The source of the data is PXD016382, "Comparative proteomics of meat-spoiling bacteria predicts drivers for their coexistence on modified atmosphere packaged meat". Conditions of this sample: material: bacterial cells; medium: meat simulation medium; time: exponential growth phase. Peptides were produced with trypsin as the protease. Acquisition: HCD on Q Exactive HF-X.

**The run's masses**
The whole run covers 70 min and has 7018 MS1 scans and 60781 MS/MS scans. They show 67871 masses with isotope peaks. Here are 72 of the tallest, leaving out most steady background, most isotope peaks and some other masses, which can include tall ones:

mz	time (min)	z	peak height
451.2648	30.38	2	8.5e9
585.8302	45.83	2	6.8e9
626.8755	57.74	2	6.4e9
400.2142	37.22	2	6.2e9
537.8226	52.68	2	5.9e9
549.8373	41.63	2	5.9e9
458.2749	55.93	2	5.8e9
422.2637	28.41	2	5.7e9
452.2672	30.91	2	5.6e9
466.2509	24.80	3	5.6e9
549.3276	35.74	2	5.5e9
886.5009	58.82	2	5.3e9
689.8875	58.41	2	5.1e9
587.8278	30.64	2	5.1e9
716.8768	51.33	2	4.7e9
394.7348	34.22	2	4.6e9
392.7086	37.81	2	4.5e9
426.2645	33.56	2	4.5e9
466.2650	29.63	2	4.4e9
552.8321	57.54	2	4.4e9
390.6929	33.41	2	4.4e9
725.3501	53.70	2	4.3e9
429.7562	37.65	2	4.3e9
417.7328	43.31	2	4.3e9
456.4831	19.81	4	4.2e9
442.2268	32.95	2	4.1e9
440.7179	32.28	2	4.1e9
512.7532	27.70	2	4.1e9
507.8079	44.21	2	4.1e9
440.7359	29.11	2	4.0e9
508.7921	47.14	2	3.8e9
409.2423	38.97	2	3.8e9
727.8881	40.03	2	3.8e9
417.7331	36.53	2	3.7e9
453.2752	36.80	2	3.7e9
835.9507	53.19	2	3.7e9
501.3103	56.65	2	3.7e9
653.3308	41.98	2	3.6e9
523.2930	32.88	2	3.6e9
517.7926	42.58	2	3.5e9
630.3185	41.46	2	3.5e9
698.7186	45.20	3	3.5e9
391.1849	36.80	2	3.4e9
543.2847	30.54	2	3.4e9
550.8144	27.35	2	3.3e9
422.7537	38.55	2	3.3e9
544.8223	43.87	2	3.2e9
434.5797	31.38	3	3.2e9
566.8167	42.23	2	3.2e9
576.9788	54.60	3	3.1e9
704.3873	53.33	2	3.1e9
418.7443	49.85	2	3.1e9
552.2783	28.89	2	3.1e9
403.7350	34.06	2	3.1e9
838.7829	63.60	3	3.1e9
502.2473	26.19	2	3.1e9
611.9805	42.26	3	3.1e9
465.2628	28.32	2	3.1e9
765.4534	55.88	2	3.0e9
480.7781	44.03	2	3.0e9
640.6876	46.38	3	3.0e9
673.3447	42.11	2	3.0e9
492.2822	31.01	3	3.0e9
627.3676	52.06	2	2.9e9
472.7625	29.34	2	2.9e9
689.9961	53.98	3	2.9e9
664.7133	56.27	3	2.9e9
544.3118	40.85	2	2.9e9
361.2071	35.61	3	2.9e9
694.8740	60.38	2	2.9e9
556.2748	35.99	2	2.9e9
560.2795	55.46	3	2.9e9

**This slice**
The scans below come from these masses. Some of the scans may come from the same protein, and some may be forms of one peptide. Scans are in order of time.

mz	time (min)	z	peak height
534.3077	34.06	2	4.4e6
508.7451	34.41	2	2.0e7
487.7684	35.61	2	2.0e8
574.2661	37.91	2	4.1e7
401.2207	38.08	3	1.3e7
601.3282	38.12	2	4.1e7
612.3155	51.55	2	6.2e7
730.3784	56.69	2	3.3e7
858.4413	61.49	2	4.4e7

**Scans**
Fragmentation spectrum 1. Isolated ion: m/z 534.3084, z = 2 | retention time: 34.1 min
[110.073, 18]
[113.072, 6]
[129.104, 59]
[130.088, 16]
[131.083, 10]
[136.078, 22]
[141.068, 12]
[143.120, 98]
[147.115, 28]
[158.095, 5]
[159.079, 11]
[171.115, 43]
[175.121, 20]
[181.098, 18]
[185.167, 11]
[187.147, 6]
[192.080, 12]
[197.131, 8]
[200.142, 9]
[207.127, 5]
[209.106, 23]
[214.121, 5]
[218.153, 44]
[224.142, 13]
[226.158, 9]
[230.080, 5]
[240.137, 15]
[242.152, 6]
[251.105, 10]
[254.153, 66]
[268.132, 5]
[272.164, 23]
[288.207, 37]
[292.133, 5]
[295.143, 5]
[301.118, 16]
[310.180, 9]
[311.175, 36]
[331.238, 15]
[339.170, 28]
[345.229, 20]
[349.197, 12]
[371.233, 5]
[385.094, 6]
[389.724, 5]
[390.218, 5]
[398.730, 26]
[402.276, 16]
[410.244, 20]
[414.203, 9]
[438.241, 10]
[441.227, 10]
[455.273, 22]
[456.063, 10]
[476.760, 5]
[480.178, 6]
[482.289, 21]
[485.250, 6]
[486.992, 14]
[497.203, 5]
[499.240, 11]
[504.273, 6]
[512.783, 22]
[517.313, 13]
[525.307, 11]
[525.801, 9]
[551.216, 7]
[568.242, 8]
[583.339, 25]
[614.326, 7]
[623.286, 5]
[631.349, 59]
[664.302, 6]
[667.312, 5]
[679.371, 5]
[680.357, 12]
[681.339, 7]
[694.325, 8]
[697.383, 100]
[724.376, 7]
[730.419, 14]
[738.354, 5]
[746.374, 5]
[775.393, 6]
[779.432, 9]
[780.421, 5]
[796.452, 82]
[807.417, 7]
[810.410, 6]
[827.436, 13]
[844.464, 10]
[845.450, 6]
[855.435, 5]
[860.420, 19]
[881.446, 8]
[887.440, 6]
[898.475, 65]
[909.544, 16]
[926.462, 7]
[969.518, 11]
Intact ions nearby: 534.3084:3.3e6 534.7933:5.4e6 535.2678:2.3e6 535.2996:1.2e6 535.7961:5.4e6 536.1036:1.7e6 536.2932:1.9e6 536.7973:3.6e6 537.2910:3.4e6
Proposed peptide: GTIVNTHGIR
Confidence in the match: 99%
Source protein: Ribosome maturation factor RimM (rimM, A0A9Q3T068)
Matched peaks: 110.07 Imm-H | 131.08 a(2) | 141.07 b(2)-H2O | 158.10 y(1)-NH3 | 159.08 b(2) | 175.12 y(1) | 254.15 b(3)-H2O | 272.16 b(3) | 288.21 y(2) | 345.23 y(3) | 349.20 y(6) 2+ | 371.23 b(4) | 389.72 y(7)-H2O 2+ | 390.22 y(7)-NH3 2+ | 398.73 y(7) 2+ | 455.27 y(8) 2+ | 482.29 y(4) | 525.31 precursor-H2O 2+ | 583.34 y(5) | 679.37 y(6)-H2O | 680.36 y(6)-NH3 | 697.38 y(6) | 779.43 y(7)-NH3 | 796.45 y(7) | 909.54 y(8)

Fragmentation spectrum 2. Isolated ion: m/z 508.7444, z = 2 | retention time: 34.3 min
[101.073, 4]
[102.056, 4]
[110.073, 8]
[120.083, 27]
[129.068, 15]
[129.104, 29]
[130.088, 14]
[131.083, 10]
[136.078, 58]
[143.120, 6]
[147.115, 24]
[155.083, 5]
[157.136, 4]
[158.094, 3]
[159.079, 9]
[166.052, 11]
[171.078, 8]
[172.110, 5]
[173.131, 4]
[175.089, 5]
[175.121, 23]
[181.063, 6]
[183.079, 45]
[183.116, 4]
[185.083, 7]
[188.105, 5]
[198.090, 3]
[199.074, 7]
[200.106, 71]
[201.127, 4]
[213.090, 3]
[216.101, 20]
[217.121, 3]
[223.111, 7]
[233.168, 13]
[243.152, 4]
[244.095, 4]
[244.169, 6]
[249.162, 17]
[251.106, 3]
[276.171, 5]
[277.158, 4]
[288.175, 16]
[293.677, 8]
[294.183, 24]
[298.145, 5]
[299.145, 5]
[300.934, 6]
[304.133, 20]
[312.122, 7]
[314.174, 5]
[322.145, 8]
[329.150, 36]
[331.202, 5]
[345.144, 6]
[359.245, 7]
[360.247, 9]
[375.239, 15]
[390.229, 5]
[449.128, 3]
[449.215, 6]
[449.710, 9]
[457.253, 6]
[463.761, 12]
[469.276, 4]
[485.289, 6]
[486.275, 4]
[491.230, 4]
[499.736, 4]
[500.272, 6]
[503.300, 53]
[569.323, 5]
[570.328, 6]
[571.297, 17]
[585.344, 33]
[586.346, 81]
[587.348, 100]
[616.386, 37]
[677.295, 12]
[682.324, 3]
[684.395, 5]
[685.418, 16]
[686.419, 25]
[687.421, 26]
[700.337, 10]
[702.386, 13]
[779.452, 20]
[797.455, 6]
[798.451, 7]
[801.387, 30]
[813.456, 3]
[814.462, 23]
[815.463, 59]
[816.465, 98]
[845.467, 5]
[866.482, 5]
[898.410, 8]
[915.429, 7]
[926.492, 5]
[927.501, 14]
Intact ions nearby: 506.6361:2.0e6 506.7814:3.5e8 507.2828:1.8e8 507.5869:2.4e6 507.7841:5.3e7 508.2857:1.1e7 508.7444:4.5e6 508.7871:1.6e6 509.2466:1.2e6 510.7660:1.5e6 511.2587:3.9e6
Proposed peptide: TNTENYFK
Confidence in the match: 99%
Source protein: Ribosome maturation factor RimM (rimM, A0A9Q3T068)
Matched peaks: 102.06 Imm-E | 120.08 Imm-F | 129.10 y(1)-H2O | 130.09 y(1)-NH3 | 136.08 Imm-Y | 147.12 y(1) | 188.11 a(2) | 198.09 b(2)-H2O | 199.07 b(2)-NH3 | 216.10 b(2) | 277.16 y(2)-NH3 | 294.18 y(2) | 449.22 y(7)-H2O 2+ | 449.71 y(7)-NH3 2+ | 457.25 y(3) | 499.74 precursor-H2O 2+ | 571.30 y(4) | 682.32 y(5)-H2O | 700.34 y(5) | 801.39 y(6) | 898.41 y(7)-NH3 | 915.43 y(7)

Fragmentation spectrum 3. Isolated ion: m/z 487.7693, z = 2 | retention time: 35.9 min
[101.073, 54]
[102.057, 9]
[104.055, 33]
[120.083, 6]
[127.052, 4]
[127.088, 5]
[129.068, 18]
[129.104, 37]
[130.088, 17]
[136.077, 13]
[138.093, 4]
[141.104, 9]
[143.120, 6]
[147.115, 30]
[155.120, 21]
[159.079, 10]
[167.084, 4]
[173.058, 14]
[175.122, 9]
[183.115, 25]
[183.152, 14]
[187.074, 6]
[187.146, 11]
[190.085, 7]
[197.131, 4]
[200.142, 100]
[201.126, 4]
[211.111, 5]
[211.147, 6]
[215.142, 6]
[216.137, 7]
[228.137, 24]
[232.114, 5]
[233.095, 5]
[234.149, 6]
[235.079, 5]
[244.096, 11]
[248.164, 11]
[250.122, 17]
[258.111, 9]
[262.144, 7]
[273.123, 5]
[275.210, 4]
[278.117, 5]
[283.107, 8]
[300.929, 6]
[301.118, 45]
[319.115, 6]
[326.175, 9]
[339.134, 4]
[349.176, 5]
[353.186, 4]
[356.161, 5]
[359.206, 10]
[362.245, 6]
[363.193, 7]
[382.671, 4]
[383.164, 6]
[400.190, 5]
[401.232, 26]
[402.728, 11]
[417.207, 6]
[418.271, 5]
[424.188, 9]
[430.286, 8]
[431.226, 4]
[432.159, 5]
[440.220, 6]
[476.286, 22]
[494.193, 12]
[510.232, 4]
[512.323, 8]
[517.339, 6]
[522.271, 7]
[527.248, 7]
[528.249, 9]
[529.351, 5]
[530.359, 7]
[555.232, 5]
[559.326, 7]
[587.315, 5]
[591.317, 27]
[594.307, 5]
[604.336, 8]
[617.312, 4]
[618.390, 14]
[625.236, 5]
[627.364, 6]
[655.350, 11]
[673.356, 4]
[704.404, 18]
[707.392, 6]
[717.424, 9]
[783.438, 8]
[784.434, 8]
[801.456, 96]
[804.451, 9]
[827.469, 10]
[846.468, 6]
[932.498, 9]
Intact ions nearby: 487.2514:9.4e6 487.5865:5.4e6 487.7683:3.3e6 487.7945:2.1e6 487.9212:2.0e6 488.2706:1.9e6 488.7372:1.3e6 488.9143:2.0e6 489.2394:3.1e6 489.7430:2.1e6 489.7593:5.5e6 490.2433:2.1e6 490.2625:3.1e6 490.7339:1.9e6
Proposed peptide: GAELQIDTK
Confidence in the match: 85%
Lower-ranked matches: another sequence or form (15%)
Source protein: Ribosome maturation factor RimM (rimM, A0A9Q3T068)
Matched peaks: 101.07 a(2) | 102.06 Imm-E | 129.07 b(2) | 129.10 y(1)-H2O | 130.09 y(1)-NH3 | 147.12 y(1) | 248.16 y(2) | 258.11 b(3) | 353.19 b(4)-H2O | 363.19 y(3) | 587.32 y(5)-NH3 | 604.34 y(5) | 717.42 y(6) | 846.47 y(7)

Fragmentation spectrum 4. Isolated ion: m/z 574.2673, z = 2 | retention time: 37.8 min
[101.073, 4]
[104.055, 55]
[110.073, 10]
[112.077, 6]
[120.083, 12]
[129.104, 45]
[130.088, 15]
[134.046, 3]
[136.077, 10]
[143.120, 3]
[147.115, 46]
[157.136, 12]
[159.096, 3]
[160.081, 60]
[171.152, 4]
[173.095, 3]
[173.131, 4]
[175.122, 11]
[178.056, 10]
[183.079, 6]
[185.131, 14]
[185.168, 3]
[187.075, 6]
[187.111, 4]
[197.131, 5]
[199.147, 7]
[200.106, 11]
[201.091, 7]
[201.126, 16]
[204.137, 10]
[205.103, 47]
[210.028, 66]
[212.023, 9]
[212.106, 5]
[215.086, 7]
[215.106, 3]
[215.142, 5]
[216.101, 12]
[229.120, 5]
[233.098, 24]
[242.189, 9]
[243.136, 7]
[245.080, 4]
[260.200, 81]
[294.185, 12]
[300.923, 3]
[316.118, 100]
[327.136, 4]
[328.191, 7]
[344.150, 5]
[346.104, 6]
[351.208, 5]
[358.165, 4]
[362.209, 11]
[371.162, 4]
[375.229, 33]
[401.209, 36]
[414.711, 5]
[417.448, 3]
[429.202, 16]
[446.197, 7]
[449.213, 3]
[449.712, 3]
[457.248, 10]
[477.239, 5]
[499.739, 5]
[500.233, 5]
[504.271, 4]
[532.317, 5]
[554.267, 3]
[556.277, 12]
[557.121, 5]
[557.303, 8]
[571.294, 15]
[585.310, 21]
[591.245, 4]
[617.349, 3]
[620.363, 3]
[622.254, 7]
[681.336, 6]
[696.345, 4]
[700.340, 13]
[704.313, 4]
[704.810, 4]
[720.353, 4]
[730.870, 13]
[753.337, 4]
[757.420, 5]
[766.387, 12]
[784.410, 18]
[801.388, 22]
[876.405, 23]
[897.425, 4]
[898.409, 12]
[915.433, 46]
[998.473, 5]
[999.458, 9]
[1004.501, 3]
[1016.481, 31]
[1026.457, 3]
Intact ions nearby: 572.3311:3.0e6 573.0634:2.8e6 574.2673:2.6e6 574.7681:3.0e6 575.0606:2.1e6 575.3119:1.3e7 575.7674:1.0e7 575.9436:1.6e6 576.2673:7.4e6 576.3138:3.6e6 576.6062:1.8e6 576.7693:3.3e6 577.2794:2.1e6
Against scan 2, the neutral mass is about 131.05 Da heavier. Shared peaks include that scan's y(1), y(2), y(3), y(4), y(5), y(6) and y(7).
Proposed peptide: MTNTENYFK
Confidence in the match: 99%
Source protein: Ribosome maturation factor RimM (rimM, A0A9Q3T068)
Matched peaks: 104.06 Imm-M | 120.08 Imm-F | 129.10 y(1)-H2O | 130.09 y(1)-NH3 | 136.08 Imm-Y | 147.12 y(1) | 205.10 a(2) | 215.09 b(2)-H2O | 233.10 b(2) | 294.19 y(2) | 446.20 internal TNTE | 449.21 y(7)-H2O 2+ | 449.71 y(7)-NH3 2+ | 457.25 y(3) | 499.74 y(8)-H2O 2+ | 500.23 y(8)-NH3 2+ | 554.27 y(4)-NH3 | 571.29 y(4) | 700.34 y(5) | 801.39 y(6) | 897.43 y(7)-H2O | 898.41 y(7)-NH3 | 915.43 y(7) | 998.47 y(8)-H2O | 999.46 y(8)-NH3 | 1016.48 y(8)

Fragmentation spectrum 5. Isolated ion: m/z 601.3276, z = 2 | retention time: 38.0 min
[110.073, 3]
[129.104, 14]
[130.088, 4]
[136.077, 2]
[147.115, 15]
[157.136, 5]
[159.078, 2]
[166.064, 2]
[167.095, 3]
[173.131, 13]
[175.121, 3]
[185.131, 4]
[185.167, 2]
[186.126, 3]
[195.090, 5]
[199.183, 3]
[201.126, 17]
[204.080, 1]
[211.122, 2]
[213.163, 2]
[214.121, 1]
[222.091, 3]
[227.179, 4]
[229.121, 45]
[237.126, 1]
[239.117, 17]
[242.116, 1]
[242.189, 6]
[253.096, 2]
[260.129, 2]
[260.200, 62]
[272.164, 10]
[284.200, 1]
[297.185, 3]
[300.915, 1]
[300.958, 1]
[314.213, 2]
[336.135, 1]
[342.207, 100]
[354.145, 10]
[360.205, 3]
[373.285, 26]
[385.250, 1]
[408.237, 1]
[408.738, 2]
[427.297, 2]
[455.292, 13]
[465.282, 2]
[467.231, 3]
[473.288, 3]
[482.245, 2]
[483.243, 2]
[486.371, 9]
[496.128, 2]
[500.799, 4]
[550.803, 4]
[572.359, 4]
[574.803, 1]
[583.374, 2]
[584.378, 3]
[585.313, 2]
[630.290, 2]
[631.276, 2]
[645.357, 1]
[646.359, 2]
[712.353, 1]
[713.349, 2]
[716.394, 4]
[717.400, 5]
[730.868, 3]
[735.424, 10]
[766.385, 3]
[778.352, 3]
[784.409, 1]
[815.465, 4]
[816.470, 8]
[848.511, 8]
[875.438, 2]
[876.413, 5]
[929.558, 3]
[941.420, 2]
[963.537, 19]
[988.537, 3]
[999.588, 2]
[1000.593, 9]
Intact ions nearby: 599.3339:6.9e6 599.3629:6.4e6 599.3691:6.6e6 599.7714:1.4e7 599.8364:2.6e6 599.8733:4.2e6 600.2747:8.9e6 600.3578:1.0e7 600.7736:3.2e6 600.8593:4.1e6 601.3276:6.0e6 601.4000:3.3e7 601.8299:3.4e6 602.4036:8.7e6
Proposed peptide: THDIYVIGGAR
Confidence in the match: 99%
Source protein: Ribosome maturation factor RimM (rimM, A0A9Q3T068)
Matched peaks: 110.07 Imm-H | 136.08 Imm-Y | 175.12 y(1) | 211.12 a(2) | 239.12 b(2) | 336.14 b(3)-H2O | 354.15 b(3) | 360.21 y(4) | 467.23 b(4) | 473.29 y(5) | 550.80 y(10) 2+ | 572.36 y(6) | 630.29 b(5) | 735.42 y(7) | 848.51 y(8) | 963.54 y(9)
Likely co-fragmented peptide: TVAIVANMKPR (2+, m/z 600.36): 201.13 b(2) | 272.16 b(3) | 385.25 b(4) | 645.36 y(5) | 716.39 y(6) | 815.47 y(7) | 999.59 y(9)

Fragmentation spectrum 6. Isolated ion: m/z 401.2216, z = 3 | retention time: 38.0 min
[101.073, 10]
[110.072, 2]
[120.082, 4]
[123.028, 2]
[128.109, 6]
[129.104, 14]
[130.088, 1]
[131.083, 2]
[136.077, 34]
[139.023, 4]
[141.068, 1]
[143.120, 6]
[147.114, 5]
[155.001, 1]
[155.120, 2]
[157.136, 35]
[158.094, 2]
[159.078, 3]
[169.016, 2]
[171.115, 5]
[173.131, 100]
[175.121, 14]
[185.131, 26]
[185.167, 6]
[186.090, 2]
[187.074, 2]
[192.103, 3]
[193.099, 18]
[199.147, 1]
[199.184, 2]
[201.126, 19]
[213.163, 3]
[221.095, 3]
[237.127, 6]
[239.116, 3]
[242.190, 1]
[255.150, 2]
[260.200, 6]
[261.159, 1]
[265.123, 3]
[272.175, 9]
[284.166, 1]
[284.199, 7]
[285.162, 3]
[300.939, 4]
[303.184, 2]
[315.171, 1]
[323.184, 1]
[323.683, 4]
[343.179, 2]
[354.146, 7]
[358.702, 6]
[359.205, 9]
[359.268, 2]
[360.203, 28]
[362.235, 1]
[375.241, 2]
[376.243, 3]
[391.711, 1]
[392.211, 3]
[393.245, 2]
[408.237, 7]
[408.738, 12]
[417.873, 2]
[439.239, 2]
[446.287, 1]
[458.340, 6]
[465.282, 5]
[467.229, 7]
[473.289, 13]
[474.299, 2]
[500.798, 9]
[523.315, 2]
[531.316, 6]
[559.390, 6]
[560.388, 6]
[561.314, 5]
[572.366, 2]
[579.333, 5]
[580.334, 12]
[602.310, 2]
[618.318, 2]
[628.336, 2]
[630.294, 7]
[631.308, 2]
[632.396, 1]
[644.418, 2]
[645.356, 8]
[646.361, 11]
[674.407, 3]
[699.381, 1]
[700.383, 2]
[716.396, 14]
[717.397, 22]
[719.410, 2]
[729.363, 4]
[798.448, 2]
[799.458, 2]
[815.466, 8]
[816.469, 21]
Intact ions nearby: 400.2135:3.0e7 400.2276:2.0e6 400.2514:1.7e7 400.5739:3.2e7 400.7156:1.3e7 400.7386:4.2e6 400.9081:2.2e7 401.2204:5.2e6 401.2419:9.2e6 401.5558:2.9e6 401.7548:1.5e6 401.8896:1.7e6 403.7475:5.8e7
The same neutral mass as scan 5, at another charge and at about the same time. Recurring here: that scan's b(2), b(3), b(4), b(5), y(1), y(4) and y(5).
Proposed peptide: THDIYVIGGAR
Confidence in the match: 99%
Source protein: Ribosome maturation factor RimM (rimM, A0A9Q3T068)
Matched peaks: 110.07 Imm-H | 136.08 Imm-Y | 158.09 y(1)-NH3 | 175.12 y(1) | 239.12 b(2) | 303.18 y(3) | 343.18 y(4)-NH3 | 354.15 b(3) | 360.20 y(4) | 467.23 b(4) | 473.29 y(5) | 630.29 b(5) | 729.36 b(6)

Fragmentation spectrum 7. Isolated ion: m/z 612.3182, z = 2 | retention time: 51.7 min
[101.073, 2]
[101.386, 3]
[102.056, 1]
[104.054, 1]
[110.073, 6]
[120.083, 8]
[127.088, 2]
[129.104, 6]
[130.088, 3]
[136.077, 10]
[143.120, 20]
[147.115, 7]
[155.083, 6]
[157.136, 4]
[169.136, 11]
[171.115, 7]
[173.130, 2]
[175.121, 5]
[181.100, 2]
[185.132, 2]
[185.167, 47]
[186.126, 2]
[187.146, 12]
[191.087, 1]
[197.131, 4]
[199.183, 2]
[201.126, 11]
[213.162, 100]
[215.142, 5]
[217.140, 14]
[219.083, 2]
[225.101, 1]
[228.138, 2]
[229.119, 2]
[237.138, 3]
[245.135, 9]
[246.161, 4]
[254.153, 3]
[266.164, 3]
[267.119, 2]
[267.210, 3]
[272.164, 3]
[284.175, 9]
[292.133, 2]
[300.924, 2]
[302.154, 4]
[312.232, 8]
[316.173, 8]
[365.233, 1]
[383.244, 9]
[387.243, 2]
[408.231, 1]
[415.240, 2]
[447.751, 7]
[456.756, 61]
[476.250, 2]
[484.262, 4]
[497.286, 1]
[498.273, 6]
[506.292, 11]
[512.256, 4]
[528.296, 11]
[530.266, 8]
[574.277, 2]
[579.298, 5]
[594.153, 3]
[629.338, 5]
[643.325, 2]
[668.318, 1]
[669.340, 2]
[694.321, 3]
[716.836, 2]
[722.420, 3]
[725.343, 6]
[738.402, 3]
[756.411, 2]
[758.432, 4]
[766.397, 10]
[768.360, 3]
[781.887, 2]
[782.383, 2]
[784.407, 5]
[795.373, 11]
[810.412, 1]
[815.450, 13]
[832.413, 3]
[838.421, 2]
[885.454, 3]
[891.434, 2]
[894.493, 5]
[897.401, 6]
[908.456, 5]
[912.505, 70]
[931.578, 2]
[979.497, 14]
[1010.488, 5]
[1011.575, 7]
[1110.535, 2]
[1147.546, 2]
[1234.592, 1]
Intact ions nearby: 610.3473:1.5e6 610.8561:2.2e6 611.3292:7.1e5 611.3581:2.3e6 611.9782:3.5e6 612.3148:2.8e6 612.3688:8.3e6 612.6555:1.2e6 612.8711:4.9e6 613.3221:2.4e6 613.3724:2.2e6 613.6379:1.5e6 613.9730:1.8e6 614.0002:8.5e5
Proposed peptide: IMAITDFAADR
Confidence in the match: 90%
Source protein: Ribosome maturation factor RimM (rimM, A0A9Q3T068)
Matched peaks: 104.05 Imm-M | 120.08 Imm-F | 175.12 y(1) | 217.14 a(2) | 245.14 b(2) | 316.17 b(3) | 579.30 y(5) | 694.32 y(6) | 795.37 y(7) | 891.43 y(8)-NH3 | 908.46 y(8) | 979.50 y(9) | 1110.54 y(10)
Likely co-fragmented peptide: LVVPGFIDVHK (2+, m/z 612.37): 147.12 y(1) | 213.16 b(2) | 284.18 y(2) | 312.23 b(3) | 383.24 y(3) | 498.27 y(4) | 758.43 y(6) | 815.45 y(7) | 912.51 y(8) | 1011.58 y(9)

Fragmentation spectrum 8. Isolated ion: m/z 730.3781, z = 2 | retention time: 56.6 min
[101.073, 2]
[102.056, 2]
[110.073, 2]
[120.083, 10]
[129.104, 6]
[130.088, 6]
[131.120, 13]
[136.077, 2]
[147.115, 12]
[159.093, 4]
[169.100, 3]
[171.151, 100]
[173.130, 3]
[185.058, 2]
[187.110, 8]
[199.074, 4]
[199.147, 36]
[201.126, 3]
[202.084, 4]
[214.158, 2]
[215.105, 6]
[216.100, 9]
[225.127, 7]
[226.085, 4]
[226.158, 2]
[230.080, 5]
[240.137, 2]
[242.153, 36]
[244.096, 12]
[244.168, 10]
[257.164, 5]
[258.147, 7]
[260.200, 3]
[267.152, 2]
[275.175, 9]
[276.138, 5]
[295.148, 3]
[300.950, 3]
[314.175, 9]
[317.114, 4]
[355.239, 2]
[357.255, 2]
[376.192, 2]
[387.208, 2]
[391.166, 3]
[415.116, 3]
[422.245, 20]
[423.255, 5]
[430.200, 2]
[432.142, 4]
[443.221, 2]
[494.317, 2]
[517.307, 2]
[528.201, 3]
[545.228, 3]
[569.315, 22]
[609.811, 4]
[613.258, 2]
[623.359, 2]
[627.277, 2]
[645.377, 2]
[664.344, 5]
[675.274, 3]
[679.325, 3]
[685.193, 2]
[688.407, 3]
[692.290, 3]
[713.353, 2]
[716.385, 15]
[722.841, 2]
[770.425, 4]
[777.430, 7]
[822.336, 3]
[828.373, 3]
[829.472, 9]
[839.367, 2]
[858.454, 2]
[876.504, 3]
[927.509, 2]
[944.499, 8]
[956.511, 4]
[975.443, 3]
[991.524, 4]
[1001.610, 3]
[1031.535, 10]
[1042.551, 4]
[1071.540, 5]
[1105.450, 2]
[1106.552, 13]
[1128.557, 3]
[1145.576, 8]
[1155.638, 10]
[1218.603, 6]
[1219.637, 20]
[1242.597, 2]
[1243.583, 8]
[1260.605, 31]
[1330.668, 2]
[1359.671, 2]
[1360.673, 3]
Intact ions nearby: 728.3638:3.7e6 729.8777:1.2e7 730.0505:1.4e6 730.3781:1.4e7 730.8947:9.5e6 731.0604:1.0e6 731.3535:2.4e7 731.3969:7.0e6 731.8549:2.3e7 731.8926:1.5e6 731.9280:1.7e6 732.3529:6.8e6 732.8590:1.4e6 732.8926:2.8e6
Proposed peptide: no peptide assigned

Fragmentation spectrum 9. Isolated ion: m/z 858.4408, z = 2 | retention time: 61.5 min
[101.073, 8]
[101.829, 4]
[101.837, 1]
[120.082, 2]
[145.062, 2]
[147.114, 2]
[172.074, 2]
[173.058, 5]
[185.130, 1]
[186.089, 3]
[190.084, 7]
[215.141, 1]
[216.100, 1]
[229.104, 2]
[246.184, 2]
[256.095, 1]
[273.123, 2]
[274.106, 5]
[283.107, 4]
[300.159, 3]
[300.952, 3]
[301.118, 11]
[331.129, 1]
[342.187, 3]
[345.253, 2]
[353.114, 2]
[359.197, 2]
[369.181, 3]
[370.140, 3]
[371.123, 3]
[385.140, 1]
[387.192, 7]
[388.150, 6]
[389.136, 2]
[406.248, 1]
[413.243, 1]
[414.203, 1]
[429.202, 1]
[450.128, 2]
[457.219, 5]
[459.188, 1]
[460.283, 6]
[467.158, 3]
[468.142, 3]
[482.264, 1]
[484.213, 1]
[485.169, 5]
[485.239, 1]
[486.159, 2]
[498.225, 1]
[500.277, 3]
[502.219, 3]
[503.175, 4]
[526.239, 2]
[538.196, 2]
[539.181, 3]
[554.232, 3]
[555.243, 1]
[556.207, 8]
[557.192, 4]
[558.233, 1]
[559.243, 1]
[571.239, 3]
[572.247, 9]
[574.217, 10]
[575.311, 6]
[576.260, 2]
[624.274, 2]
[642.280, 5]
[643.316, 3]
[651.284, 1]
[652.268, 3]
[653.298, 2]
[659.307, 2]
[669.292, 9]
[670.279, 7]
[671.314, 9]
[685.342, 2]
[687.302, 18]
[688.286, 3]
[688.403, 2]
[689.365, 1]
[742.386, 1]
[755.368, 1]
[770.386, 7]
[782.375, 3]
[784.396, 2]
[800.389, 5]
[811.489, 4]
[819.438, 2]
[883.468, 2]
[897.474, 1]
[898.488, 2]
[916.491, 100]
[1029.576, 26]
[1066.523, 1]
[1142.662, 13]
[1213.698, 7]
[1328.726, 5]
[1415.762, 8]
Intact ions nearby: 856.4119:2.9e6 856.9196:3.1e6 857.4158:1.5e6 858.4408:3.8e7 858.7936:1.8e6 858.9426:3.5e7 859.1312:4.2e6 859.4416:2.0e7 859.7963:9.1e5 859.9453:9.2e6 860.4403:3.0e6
Proposed peptide: DGQSDALIPMIDDVVK
Confidence in the match: 99%
Source protein: Ribosome maturation factor RimM (rimM, A0A9Q3T068)
Matched peaks: 101.07 Imm-Q | 145.06 a(2) | 147.11 y(1) | 173.06 b(2) | 185.13 internal AL | 186.09 internal GQ | 216.10 internal QS | 229.10 internal PM | 246.18 y(2) | 256.10 internal SDA-H2O | 273.12 a(3) | 274.11 internal SDA | 283.11 b(3)-H2O | 300.16 internal DAL | 301.12 b(3) | 331.13 internal QSD | 342.19 internal IPM | 345.25 y(3) | 370.14 b(4)-H2O | 371.12 b(4)-NH3 | 387.19 internal SDAL | 388.15 b(4) | 413.24 internal DALI | 429.20 internal DDVV | 457.22 internal PMID | 460.28 y(4) | 485.17 b(5)-H2O | 503.18 b(5) | 556.21 b(6)-H2O | 557.19 b(6)-NH3 | 572.25 internal PMIDD | 574.22 b(6) | 575.31 y(5) | 659.31 a(7) | 669.29 b(7)-H2O | 670.28 b(7)-NH3 | 671.31 internal PMIDDV | 687.30 b(7) | 782.38 b(8)-H2O | 800.39 b(8) | 819.44 y(7) | 898.49 y(8)-H2O | 916.49 y(8) | 1029.58 y(9) | 1142.66 y(10) | 1213.70 y(11) | 1328.73 y(12) | 1415.76 y(13)

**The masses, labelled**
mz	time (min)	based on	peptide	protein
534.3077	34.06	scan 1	GTIVNTHGIR	rimM
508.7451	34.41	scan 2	TNTENYFK	rimM
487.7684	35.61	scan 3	GAELQIDTK	rimM
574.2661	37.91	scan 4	MTNTENYFK	rimM
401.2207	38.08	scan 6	THDIYVIGGAR	rimM
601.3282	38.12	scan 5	THDIYVIGGAR	rimM
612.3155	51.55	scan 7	IMAITDFAADR	rimM
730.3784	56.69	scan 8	unlabelled	-
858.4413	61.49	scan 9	DGQSDALIPMIDDVVK	rimM

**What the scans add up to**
- Scans 1, 2, 3, 4, 5, 6, 7 and 9: 7 peptides of Ribosome maturation factor RimM (rimM, A0A9Q3T068). These scans cover residues 1-9, 11-20, 25-35, 39-47, 83-93 and 139-154 of its 173 residues.